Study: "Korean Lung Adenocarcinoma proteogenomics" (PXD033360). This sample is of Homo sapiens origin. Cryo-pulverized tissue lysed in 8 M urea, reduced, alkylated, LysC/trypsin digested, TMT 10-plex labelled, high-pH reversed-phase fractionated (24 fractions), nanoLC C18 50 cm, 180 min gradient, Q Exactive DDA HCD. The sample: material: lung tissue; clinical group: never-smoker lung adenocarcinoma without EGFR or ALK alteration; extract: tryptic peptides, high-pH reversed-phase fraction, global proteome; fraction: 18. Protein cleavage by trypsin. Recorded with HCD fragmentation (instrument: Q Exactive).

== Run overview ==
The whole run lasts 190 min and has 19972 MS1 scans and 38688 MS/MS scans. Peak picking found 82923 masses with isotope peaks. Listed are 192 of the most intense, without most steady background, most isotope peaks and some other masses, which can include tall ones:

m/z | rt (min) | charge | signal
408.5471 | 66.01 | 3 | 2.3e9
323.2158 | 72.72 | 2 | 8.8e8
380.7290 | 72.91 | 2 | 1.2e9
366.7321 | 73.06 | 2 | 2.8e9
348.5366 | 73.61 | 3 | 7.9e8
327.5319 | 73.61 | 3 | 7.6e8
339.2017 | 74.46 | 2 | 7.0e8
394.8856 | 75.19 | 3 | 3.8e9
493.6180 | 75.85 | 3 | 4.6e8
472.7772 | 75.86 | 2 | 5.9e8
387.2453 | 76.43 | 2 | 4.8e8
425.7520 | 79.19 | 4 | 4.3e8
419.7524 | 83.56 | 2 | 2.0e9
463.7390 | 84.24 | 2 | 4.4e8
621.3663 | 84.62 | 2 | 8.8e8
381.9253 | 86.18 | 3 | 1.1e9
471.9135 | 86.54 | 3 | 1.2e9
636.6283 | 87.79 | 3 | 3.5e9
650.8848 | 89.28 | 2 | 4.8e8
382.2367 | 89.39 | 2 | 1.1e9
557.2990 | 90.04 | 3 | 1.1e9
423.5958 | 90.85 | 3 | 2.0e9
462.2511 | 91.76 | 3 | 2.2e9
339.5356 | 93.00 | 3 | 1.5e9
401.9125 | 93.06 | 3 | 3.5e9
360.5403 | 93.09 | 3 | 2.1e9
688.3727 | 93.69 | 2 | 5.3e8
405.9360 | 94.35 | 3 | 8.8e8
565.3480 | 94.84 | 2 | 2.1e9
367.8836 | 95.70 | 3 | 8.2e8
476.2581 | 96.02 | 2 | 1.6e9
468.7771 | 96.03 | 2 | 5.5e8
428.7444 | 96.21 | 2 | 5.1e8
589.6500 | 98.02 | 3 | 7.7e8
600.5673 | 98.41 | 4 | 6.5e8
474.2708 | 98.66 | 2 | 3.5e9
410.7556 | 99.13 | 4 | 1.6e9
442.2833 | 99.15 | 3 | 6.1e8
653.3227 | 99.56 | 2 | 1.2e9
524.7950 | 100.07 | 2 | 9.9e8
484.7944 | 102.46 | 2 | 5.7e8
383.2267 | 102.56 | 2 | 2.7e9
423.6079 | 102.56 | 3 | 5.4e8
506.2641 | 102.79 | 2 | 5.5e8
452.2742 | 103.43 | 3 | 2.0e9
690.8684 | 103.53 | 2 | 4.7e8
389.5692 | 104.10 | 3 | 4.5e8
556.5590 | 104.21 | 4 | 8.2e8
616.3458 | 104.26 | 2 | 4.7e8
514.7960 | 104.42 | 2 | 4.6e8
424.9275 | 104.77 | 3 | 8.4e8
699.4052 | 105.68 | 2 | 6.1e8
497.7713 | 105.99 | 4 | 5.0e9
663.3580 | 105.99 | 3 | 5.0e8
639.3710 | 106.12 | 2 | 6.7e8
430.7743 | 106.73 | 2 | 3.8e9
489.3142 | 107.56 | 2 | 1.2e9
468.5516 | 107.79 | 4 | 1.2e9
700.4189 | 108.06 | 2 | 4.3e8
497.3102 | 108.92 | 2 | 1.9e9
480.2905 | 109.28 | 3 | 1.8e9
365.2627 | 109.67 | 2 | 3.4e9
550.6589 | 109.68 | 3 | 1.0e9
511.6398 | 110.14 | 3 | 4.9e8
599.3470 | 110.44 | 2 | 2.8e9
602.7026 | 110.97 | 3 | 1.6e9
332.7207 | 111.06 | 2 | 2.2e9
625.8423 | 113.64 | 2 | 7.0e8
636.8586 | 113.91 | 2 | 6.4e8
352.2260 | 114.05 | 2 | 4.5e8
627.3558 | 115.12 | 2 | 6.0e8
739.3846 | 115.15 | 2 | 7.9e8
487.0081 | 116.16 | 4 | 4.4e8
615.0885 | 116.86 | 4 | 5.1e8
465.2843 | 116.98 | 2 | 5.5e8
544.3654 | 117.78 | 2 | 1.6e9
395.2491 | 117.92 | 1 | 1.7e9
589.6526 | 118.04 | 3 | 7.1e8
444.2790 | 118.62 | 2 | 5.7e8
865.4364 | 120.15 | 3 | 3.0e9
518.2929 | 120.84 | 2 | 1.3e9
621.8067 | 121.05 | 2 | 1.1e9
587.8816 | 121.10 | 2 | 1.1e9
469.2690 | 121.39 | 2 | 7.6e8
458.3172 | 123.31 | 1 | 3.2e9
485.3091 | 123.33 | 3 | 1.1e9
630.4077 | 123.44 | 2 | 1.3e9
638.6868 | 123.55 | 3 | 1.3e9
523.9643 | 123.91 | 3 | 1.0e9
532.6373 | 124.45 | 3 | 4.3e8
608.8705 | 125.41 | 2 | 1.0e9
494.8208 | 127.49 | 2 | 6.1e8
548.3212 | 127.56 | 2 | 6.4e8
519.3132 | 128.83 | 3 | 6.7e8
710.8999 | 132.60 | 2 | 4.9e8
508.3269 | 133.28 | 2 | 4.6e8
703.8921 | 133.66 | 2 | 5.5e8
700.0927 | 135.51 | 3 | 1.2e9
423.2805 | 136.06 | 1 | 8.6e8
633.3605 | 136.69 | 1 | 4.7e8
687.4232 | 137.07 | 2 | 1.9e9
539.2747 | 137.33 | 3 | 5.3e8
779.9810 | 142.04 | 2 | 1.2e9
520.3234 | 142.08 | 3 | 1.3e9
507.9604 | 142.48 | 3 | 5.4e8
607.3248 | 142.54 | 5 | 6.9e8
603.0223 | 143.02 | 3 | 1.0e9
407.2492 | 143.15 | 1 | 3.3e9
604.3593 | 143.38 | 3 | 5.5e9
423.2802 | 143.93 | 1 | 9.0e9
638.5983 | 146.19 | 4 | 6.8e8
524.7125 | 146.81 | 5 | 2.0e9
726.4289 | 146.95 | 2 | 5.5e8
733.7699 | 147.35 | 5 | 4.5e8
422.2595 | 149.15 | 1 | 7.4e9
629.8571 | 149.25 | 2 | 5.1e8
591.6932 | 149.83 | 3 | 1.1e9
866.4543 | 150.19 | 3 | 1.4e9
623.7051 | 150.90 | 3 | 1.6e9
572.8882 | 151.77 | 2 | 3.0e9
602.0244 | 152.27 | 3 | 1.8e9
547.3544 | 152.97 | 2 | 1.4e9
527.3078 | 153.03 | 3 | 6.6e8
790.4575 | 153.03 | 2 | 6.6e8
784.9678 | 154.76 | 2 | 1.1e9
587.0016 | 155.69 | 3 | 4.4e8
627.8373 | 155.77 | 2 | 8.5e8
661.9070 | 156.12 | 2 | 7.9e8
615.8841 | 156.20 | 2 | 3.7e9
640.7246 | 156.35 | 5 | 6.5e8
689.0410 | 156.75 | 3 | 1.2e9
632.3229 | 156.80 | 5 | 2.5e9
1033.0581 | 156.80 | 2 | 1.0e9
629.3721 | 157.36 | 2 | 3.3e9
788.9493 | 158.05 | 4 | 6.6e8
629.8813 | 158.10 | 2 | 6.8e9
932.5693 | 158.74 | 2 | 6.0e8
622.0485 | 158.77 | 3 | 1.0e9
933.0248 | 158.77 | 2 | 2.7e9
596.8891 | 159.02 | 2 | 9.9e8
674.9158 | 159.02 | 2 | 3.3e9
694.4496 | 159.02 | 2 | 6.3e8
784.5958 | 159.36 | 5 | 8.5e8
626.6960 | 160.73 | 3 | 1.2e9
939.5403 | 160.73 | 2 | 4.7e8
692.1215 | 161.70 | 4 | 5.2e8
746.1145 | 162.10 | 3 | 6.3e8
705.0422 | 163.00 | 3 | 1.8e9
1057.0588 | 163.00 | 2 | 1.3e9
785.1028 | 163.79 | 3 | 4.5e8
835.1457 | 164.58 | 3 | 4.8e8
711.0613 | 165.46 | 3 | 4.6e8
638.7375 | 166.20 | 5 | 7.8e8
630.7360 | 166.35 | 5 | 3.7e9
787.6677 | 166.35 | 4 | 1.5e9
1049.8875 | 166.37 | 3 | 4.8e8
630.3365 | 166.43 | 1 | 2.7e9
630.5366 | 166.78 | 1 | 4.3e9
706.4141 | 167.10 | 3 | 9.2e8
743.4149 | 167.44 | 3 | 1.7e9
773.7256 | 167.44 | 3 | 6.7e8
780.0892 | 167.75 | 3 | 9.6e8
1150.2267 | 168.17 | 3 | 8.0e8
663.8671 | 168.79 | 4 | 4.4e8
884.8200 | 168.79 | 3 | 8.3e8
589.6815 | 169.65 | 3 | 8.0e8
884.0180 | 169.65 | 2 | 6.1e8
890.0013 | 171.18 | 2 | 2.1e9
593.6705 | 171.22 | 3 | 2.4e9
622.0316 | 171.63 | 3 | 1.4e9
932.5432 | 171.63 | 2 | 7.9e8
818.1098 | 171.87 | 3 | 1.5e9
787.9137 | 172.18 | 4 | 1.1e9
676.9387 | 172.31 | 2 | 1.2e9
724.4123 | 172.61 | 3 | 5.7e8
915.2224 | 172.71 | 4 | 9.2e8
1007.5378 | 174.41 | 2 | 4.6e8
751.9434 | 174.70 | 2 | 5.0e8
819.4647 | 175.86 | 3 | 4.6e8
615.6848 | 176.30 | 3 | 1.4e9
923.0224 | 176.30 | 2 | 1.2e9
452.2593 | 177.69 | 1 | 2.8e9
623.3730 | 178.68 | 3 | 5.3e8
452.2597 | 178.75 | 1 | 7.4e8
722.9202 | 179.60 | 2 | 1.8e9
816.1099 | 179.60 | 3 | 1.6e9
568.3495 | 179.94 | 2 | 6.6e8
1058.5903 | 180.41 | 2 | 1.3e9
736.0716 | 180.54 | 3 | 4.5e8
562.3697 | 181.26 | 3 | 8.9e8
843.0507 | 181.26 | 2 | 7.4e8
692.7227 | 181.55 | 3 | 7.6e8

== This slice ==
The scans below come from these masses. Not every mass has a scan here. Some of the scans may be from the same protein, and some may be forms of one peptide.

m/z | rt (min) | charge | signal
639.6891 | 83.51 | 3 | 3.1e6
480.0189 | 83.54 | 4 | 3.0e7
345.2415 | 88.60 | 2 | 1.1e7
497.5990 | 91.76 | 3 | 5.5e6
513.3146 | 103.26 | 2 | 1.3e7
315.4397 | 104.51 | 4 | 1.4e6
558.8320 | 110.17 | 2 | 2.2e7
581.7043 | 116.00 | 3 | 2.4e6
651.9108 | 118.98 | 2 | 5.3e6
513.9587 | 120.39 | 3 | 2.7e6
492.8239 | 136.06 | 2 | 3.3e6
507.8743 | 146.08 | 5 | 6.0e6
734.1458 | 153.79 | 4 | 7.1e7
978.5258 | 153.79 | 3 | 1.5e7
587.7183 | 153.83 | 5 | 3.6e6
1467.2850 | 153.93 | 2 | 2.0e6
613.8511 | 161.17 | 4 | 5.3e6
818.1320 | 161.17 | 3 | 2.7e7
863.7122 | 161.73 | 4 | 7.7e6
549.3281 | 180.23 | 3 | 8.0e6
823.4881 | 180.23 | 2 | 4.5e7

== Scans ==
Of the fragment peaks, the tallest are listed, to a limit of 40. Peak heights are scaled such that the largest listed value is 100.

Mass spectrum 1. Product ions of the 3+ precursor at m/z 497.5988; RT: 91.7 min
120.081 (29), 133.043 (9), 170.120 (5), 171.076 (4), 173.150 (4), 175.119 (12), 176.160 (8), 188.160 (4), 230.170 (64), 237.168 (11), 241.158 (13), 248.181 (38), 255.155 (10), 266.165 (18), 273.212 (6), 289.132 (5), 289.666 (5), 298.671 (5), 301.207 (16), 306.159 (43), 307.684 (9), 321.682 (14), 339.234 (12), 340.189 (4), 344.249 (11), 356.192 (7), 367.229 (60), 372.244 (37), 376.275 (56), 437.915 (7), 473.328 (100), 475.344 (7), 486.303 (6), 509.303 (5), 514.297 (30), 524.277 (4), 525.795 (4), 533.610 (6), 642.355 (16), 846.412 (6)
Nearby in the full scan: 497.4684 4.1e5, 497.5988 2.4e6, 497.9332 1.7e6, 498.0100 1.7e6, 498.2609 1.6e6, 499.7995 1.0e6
Candidate peptides:
1. [+229.1629]-HFQC[+57.0215]TDPK[+229.1629]	secure
From: Small G protein signaling modulator 3 (SGSM3, Q96HU1)
Fragment matches:
120.081 → Imm-F
133.043 → Imm-C(cam)
230.170 → tag ion
237.168 → y(2) 2+
321.682 → b(3) 2+
339.234 → a(1)
367.229 → b(1)
376.275 → y(1)
473.328 → y(2)
486.303 → a(2)
514.297 → b(2)
642.355 → b(3)

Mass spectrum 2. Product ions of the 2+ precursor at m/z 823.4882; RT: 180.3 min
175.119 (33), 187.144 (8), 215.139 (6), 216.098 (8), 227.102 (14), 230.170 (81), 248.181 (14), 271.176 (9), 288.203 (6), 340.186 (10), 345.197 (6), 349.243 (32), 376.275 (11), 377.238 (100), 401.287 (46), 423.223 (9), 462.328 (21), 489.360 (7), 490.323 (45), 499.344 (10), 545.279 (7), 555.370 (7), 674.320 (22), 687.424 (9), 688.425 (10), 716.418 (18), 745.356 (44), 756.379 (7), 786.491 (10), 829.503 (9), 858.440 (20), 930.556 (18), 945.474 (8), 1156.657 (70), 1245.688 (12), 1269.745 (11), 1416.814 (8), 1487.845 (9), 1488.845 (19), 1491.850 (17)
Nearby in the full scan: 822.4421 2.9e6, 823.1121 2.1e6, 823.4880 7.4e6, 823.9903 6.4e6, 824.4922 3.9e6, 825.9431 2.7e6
Candidate peptides:
1. [+229.1629]-FIPEITISDILR	secure
From: L-2-hydroxyglutarate dehydrogenase, mitochondrial (L2HGDH, Q9H9P8)
Fragment matches:
175.119 → y(1)
187.144 → internal IT-CO
215.139 → internal IT
227.102 → internal PE
230.170 → tag ion
271.176 → y(2)-NH3
288.203 → y(2)
340.186 → internal IPE
349.243 → a(1)
377.238 → b(1)
401.287 → y(3)
462.328 → a(2)
490.323 → b(2)
688.425 → a(4)
716.418 → b(4)
829.503 → b(5)
930.556 → b(6)
1156.657 → y(10)
1245.688 → b(9)
1269.745 → y(11)

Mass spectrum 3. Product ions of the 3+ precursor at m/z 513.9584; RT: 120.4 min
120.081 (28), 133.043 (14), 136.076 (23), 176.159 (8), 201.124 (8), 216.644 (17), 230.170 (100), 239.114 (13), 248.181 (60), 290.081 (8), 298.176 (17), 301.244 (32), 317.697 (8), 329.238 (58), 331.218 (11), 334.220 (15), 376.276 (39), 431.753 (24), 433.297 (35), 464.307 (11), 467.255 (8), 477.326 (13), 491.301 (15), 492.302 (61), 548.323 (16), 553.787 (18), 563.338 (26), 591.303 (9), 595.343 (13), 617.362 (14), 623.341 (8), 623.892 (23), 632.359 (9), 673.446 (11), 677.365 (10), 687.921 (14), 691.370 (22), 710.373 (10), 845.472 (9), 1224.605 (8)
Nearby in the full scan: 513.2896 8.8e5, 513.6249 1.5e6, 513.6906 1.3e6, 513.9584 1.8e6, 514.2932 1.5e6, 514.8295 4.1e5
Candidate peptides:
1. [+229.1629]-TFRLDEDGK[+229.1629] selected as M+1	secure
From: Small G protein signaling modulator 3 (SGSM3, Q96HU1)
Fragment matches:
120.081 → Imm-F
230.170 → tag ion
317.697 → b(3) 2+
331.218 → b(1)
376.276 → y(1)
431.753 → b(5) 2+
433.297 → y(2)
548.323 → y(3)
553.787 → b(7) 2+
617.362 → b(3)-NH3
677.365 → y(4)
845.472 → b(5)-NH3

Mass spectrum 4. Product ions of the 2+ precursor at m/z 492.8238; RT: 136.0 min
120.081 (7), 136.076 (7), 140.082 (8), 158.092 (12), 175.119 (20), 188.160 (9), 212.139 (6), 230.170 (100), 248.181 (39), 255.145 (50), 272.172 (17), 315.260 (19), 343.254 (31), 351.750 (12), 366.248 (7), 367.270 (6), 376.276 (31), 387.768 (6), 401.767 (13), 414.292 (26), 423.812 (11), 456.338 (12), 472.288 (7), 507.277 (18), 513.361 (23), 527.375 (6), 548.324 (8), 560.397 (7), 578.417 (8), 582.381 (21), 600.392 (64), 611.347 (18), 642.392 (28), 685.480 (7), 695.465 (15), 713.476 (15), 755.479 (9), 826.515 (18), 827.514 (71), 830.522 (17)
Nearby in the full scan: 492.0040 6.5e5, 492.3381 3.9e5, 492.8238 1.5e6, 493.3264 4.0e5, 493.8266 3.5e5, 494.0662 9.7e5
Candidate peptides:
1. [+229.1629]-IAVSLPR	secure
From: Small G protein signaling modulator 3 (SGSM3, Q96HU1)
Fragment matches:
158.092 → y(1)-NH3
175.119 → y(1)
230.170 → tag ion
255.145 → y(2)-NH3
272.172 → y(2)
315.260 → a(1)
343.254 → b(1)
414.292 → b(2)
472.288 → y(4)
513.361 → b(3)
582.381 → b(4)-H2O
600.392 → b(4)
642.392 → y(6)
685.480 → a(5)
695.465 → b(5)-H2O
713.476 → b(5)

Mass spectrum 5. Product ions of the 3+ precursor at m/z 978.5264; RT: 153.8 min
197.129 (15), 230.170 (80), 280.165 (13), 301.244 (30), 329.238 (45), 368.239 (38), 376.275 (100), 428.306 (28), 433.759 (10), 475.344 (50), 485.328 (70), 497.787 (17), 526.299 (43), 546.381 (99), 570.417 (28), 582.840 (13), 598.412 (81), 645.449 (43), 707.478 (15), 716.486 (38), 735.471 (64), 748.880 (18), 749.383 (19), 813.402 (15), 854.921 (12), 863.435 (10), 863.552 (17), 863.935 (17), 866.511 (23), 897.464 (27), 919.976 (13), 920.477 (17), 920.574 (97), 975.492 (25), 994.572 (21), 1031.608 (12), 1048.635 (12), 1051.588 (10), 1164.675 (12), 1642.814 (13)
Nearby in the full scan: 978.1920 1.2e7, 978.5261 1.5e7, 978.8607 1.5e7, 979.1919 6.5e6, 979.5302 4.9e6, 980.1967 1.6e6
Candidate peptides:
1. [+229.1629]-VVGIHMQGLGC[+57.0215]DEM[+15.9949]LQGFAVAVK[+229.1629]	probable
From: Glutathione reductase, mitochondrial (GSR, P00390)
Fragment matches:
230.170 → tag ion
301.244 → a(1)
329.238 → b(1)
368.239 → b(5) 2+
376.275 → y(1)
428.306 → b(2)
433.759 → b(6) 2+
475.344 → y(2)
485.328 → b(3)
497.787 → b(7) 2+
526.299 → b(8) 2+
546.381 → y(3)
570.417 → a(4)
582.840 → b(9) 2+
598.412 → b(4)
645.449 → y(4)
707.478 → a(5)
716.486 → y(5)
735.471 → b(5)
748.880 → b(12) 2+
749.383 → b(12) 2+ isotope
813.402 → b(13) 2+
863.552 → y(6)
866.511 → b(6)
920.574 → y(7)
994.572 → b(7)
1031.608 → y(8)-NH3
1048.635 → y(8)
1051.588 → b(8)
1164.675 → b(9)

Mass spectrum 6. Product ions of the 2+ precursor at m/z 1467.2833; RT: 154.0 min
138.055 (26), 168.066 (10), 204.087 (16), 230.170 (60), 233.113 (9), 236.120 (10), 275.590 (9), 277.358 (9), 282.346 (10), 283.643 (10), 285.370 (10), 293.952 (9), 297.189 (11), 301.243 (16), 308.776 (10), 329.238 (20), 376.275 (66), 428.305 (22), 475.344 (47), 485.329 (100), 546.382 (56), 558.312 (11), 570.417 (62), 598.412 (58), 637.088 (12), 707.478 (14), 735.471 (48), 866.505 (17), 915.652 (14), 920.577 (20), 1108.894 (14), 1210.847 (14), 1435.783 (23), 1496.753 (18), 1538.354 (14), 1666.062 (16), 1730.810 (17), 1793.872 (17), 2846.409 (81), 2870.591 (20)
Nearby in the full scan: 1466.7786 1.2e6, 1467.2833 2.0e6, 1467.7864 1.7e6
The same neutral mass as scan 5, in a different charge state and at about the same time. Shared peaks include scan 5's b(3), b(4), b(5), b(6), y(1), y(2), y(3) and y(7).
Candidate peptides:
1. [+229.1629]-VVGIHMQGLGC[+57.0215]DEM[+15.9949]LQGFAVAVK[+229.1629]	probable
From: Glutathione reductase, mitochondrial (GSR, P00390)
Fragment matches:
230.170 → tag ion
301.243 → a(1)
329.238 → b(1)
376.275 → y(1)
428.305 → b(2)
475.344 → y(2)
485.329 → b(3)
546.382 → y(3)
570.417 → a(4)
598.412 → b(4)
707.478 → a(5)
735.471 → b(5)
866.505 → b(6)
920.577 → y(7)
1496.753 → b(12)

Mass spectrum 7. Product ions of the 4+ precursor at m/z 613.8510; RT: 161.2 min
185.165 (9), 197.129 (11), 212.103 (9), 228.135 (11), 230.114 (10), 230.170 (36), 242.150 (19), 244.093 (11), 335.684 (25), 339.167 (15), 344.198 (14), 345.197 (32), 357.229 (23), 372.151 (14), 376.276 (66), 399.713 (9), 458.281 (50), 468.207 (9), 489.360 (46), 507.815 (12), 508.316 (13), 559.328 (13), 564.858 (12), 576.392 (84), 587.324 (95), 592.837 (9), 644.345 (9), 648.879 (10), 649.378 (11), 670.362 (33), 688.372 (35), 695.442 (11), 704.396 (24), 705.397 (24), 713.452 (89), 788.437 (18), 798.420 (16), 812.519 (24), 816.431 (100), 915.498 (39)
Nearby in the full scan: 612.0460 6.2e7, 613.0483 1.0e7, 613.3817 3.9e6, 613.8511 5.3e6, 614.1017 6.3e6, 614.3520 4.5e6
Candidate peptides:
1. [+229.1629]-DLETQVIQLNEQVHSLK[+229.1629]	secure
From: Microtubule-associated protein RP/EB family member 2 (MAPRE2, Q15555)
Fragment matches:
212.103 → internal TQ-H2O
228.135 → internal QV
230.114 → internal TQ
230.170 → tag ion
242.150 → internal IQ
244.093 → internal NE
345.197 → b(1)
357.229 → y(4) 2+
372.151 → internal NEQ
376.276 → y(1)
458.281 → b(2)
489.360 → y(2)
559.328 → a(3)
576.392 → y(3)
587.324 → b(3)
648.879 → y(9) 2+
649.378 → y(9) 2+ isotope
670.362 → b(4)-H2O
688.372 → b(4)
695.442 → y(4)-H2O
704.396 → y(10)-NH3 2+
713.452 → y(4)
788.437 → a(5)
798.420 → b(5)-H2O
812.519 → y(5)
816.431 → b(5)
915.498 → b(6)

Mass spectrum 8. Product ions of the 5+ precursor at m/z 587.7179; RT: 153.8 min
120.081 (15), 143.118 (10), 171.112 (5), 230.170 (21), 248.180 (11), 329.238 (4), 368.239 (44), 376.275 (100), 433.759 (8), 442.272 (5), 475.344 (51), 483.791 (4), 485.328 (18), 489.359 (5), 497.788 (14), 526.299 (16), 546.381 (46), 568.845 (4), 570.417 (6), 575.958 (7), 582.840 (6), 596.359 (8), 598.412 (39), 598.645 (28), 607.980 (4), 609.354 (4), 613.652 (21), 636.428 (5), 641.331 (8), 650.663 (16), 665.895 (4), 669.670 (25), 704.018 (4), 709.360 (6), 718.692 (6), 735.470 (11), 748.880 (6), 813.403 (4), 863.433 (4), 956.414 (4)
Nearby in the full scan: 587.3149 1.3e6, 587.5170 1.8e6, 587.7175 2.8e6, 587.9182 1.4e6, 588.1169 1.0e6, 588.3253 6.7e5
Candidate peptides:
1. [+229.1629]-VVGIHMQGLGC[+57.0215]DEM[+15.9949]LQGFAVAVK[+229.1629] selected as M+1	secure
From: Glutathione reductase, mitochondrial (GSR, P00390)
Fragment matches:
120.081 → Imm-F
143.118 → internal GI-CO
171.112 → internal GI
230.170 → tag ion
329.238 → b(1)
368.239 → b(5) 2+
376.275 → y(1)
433.759 → b(6) 2+
475.344 → y(2)
485.328 → b(3)
497.788 → b(7) 2+
526.299 → b(8) 2+
546.381 → y(3)
570.417 → a(4)
582.840 → b(9) 2+
598.412 → b(4)
735.470 → b(5)
748.880 → b(12) 2+
813.403 → b(13) 2+

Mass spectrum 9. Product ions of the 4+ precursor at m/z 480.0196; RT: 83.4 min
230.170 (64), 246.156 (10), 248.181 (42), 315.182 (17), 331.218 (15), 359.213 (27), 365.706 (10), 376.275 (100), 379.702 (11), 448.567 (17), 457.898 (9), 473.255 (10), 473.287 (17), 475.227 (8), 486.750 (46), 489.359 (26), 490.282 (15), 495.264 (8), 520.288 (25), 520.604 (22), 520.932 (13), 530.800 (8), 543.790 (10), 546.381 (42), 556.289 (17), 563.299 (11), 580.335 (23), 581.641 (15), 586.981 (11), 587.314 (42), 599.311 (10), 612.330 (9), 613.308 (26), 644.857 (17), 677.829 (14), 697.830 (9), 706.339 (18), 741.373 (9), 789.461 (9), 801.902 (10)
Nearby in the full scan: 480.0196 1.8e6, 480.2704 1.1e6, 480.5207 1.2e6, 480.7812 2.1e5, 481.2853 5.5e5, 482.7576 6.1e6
Candidate peptides:
1. [+229.1629]-ENREVDRNEGLK[+229.1629]	secure
From: Ras-related protein Rab-18 (RAB18, Q9NP72)
Fragment matches:
230.170 → tag ion
315.182 → b(3) 2+
331.218 → a(1)
359.213 → b(1)
376.275 → y(1)
379.702 → b(4) 2+
457.898 → b(9) 3+
473.255 → b(2)
473.287 → y(6) 2+
486.750 → b(6) 2+
489.359 → y(2)
520.288 → y(11) 3+
530.800 → y(7) 2+
546.381 → y(3)
556.289 → b(7)-NH3 2+
580.335 → y(8) 2+
612.330 → b(3)-NH3
613.308 → b(8)-NH3 2+
644.857 → y(9) 2+
677.829 → b(9)-NH3 2+
706.339 → b(10)-NH3 2+
741.373 → b(4)-NH3
789.461 → y(5)

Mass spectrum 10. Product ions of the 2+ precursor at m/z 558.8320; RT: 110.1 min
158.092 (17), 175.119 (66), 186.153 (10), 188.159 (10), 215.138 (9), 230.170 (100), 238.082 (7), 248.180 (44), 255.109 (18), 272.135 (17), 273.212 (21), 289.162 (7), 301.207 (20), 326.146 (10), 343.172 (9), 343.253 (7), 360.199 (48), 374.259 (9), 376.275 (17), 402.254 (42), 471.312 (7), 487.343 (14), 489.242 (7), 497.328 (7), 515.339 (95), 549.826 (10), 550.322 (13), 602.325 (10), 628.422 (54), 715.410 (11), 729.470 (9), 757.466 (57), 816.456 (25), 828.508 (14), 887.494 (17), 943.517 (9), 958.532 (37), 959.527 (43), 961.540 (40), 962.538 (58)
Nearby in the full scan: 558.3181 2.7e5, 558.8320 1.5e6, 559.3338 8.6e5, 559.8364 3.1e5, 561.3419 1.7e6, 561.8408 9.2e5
Candidate peptides:
1. [+229.1629]-ATLIEANR	secure
From: Formin-like protein 1 (FMNL1, O95466)
Fragment matches:
158.092 → y(1)-NH3
175.119 → y(1)
215.138 → internal TL
230.170 → tag ion
272.135 → y(2)-NH3
273.212 → a(1)
289.162 → y(2)
301.207 → b(1)
343.172 → y(3)-NH3
360.199 → y(3)
374.259 → a(2)
402.254 → b(2)
487.343 → a(3)
489.242 → y(4)
497.328 → b(3)-H2O
515.339 → b(3)
549.826 → prec-H2O 2+
550.322 → prec-NH3 2+
602.325 → y(5)
628.422 → b(4)
715.410 → y(6)
729.470 → a(5)
757.466 → b(5)
816.456 → y(7)
828.508 → b(6)

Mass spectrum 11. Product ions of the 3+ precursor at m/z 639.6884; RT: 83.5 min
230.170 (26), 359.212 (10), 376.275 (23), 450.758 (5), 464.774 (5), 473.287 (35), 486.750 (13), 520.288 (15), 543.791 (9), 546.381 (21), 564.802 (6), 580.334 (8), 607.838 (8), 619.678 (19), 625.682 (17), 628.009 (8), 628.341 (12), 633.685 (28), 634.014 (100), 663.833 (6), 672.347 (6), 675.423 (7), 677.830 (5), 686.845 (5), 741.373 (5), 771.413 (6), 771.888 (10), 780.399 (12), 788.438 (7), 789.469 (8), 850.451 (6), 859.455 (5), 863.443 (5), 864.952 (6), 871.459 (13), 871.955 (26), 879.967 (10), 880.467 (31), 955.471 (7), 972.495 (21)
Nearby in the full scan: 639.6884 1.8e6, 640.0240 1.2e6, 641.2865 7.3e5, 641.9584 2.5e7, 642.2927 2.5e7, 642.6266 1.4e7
The same neutral mass as scan 9, in a different charge state and at about the same time. Shared peaks include that scan's b(1), b(6) 2+, y(1), y(3), y(5), y(6) 2+, y(8) 2+ and y(11) 3+.
Candidate peptides:
1. [+229.1629]-ENREVDRNEGLK[+229.1629]	secure
From: Ras-related protein Rab-18 (RAB18, Q9NP72)
Fragment matches:
230.170 → tag ion
359.212 → b(1)
376.275 → y(1)
464.774 → y(6)-NH3 2+
473.287 → y(6) 2+
486.750 → b(6) 2+
520.288 → y(11) 3+
546.381 → y(3)
564.802 → b(7) 2+
580.334 → y(8) 2+
633.685 → prec-H2O 3+
634.014 → prec-NH3 3+
675.423 → y(4)
677.830 → b(9)-NH3 2+
741.373 → b(4)-NH3
771.413 → y(11)-NH3 2+
789.469 → y(5)
955.471 → b(6)-NH3
972.495 → b(6)

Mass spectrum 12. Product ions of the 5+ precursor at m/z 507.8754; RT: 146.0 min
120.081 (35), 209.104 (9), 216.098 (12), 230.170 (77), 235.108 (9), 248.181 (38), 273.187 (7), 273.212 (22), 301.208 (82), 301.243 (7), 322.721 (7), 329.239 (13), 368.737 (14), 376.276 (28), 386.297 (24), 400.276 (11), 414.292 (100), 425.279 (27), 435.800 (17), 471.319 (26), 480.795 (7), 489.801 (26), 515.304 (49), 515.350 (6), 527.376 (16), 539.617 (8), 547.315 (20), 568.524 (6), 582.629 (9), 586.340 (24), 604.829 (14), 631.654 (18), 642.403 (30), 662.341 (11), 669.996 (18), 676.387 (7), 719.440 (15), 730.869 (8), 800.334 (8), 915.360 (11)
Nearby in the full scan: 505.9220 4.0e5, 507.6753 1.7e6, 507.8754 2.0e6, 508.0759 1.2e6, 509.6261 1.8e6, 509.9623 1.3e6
Candidate peptides:
1. [+229.1629]-ALLDFERHDDDELGFRK[+229.1629] selected as M+1	secure
From: Small G protein signaling modulator 3 (SGSM3, Q96HU1)
Fragment matches:
120.081 → Imm-F
230.170 → tag ion
273.212 → a(1)
301.208 → b(1)
368.737 → y(4) 2+
376.276 → y(1)
386.297 → a(2)
414.292 → b(2)
425.279 → y(5) 2+
480.795 → y(6)-H2O 2+
489.801 → y(6) 2+
515.350 → y(2)-NH3
527.376 → b(3)
539.617 → y(11) 3+
547.315 → y(7) 2+
582.629 → y(12) 3+
604.829 → y(8) 2+
631.654 → y(13) 3+
642.403 → b(4)
662.341 → y(9) 2+
669.996 → y(14) 3+
719.440 → y(4)-NH3
730.869 → y(10) 2+

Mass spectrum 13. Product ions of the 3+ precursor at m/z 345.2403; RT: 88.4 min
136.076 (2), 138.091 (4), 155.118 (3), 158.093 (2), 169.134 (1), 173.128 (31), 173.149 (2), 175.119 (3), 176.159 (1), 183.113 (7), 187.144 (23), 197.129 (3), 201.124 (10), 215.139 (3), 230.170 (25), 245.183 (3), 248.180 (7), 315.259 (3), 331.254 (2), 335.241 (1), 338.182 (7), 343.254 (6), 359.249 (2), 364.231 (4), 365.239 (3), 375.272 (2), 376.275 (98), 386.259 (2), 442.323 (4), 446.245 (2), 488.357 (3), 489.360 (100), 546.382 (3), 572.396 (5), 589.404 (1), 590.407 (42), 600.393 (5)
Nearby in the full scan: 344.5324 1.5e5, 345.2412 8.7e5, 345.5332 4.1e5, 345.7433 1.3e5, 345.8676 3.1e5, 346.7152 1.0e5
Candidate peptides: not identified

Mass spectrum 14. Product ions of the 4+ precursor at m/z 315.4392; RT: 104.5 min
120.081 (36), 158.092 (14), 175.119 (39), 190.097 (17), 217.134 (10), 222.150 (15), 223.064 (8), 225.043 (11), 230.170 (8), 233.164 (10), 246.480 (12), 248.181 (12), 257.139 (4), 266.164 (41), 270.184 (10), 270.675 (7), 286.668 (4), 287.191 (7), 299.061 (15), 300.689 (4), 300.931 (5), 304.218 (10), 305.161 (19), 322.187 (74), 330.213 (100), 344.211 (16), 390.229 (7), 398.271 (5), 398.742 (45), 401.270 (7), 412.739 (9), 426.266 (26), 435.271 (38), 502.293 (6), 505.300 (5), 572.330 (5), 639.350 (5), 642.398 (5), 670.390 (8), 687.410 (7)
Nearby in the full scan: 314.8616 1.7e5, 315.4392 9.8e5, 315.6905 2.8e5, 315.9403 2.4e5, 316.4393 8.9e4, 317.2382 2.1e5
Candidate peptides:
1. [+229.1629]-GRPFHLFR	secure
From: TBC1 domain family member 23 (TBC1D23, Q9NUY8)
Fragment matches:
120.081 → Imm-F
158.092 → y(1)-NH3
175.119 → y(1)
222.150 → b(2) 2+
230.170 → tag ion
270.675 → b(3) 2+
286.668 → y(4) 2+
287.191 → b(1)
305.161 → y(2)-NH3
322.187 → y(2)
344.211 → b(4) 2+
412.739 → b(5) 2+
426.266 → b(2)-NH3
435.271 → y(3)
572.330 → y(4)
670.390 → b(4)-NH3
687.410 → b(4)

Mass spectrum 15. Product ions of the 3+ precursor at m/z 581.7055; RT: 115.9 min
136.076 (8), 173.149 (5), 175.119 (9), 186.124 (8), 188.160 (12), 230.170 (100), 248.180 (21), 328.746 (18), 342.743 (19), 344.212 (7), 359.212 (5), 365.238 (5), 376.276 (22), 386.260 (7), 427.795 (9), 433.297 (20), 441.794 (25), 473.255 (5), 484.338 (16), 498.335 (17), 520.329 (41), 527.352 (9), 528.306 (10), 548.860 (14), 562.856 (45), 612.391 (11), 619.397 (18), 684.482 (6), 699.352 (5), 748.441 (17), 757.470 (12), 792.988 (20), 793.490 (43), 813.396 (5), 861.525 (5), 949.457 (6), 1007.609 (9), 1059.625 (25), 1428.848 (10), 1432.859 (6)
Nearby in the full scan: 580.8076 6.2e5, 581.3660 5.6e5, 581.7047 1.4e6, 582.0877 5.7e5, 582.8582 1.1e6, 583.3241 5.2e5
Candidate peptides:
1. [+229.1629]-PK[+229.1629]PTIEVSGK[+229.1629]	secure
From: Glutathione reductase, mitochondrial (GSR, P00390)
Fragment matches:
230.170 → tag ion
342.743 → b(2) 2+
376.276 → y(1)
433.297 → y(2)
441.794 → b(4) 2+
498.335 → b(5) 2+
520.329 → y(3)
562.856 → b(6) 2+
612.391 → b(7) 2+
619.397 → y(4)
684.482 → b(2)
748.441 → y(5)
861.525 → y(6)
1059.625 → y(8)

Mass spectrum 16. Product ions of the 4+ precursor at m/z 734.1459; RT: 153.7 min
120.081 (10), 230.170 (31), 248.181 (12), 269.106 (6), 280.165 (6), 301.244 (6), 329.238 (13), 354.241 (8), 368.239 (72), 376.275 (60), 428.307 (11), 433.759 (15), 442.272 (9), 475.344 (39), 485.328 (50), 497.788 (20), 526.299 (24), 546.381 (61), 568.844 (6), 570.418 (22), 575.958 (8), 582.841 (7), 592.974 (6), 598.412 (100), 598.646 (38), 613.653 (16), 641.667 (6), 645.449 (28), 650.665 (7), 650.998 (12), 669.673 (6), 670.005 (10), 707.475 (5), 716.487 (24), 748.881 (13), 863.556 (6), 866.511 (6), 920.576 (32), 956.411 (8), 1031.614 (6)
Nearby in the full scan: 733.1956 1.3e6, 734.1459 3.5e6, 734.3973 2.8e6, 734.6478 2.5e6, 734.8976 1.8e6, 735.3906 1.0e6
The same neutral mass as scan 6, in a different charge state and at about the same time. Recurring here: scan 6's b(2), b(3), b(4), b(6), y(1), y(2), y(3) and y(7).
Candidate peptides:
1. [+229.1629]-VVGIHMQGLGC[+57.0215]DEM[+15.9949]LQGFAVAVK[+229.1629]	probable
From: Glutathione reductase, mitochondrial (GSR, P00390)
Fragment matches:
120.081 → Imm-F
230.170 → tag ion
269.106 → internal HM
301.244 → a(1)
329.238 → b(1)
368.239 → b(5) 2+
376.275 → y(1)
428.307 → b(2)
433.759 → b(6) 2+
475.344 → y(2)
485.328 → b(3)
497.788 → b(7) 2+
526.299 → b(8) 2+
546.381 → y(3)
570.418 → a(4)
582.841 → b(9) 2+
598.412 → b(4)
645.449 → y(4)
716.487 → y(5)
748.881 → b(12) 2+
863.556 → y(6)
866.511 → b(6)
920.576 → y(7)
1031.614 → y(8)-NH3

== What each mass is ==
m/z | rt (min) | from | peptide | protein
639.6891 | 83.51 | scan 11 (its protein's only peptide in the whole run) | [+229.1629]-ENREVDRNEGLK[+229.1629] | RAB18 (rests on one peptide)
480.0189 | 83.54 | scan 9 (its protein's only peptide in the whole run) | [+229.1629]-ENREVDRNEGLK[+229.1629] | RAB18 (rests on one peptide)
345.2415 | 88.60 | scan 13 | unlabelled | -
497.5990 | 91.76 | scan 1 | [+229.1629]-HFQC[+57.0215]TDPK[+229.1629] | SGSM3
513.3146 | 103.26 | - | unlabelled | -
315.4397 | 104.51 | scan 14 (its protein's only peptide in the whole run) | [+229.1629]-GRPFHLFR | TBC1D23 (rests on one peptide)
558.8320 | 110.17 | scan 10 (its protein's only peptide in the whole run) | [+229.1629]-ATLIEANR | FMNL1 (rests on one peptide)
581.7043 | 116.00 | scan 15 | [+229.1629]-PK[+229.1629]PTIEVSGK[+229.1629] | GSR
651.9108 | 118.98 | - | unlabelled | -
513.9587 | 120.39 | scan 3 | [+229.1629]-TFRLDEDGK[+229.1629] selected as M+1 | SGSM3
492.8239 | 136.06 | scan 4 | [+229.1629]-IAVSLPR | SGSM3
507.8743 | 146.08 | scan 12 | [+229.1629]-ALLDFERHDDDELGFRK[+229.1629] selected as M+1 | SGSM3
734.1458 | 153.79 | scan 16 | [+229.1629]-VVGIHMQGLGC[+57.0215]DEM[+15.9949]LQGFAVAVK[+229.1629] | GSR
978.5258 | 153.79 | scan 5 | [+229.1629]-VVGIHMQGLGC[+57.0215]DEM[+15.9949]LQGFAVAVK[+229.1629] | GSR
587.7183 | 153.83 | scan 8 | [+229.1629]-VVGIHMQGLGC[+57.0215]DEM[+15.9949]LQGFAVAVK[+229.1629] selected as M+1 | GSR
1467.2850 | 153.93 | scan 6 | [+229.1629]-VVGIHMQGLGC[+57.0215]DEM[+15.9949]LQGFAVAVK[+229.1629] | GSR
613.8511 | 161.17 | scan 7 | [+229.1629]-DLETQVIQLNEQVHSLK[+229.1629] | MAPRE2
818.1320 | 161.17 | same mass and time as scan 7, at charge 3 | [+229.1629]-DLETQVIQLNEQVHSLK[+229.1629] | MAPRE2
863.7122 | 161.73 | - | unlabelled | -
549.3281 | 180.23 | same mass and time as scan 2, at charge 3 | [+229.1629]-FIPEITISDILR | L2HGDH
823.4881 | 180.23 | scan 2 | [+229.1629]-FIPEITISDILR | L2HGDH

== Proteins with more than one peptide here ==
- Scans 1, 3, 4 and 12: 4 peptides of Small G protein signaling modulator 3 (SGSM3, Q96HU1). These scans cover residues 97-103, 445-452, 487-503 and 616-624 of its 749 residues.
- Scans 5, 6, 8, 15 and 16: 2 peptides of Glutathione reductase, mitochondrial (GSR, P00390). These scans cover residues 180-189 and 474-496 of its 522 residues.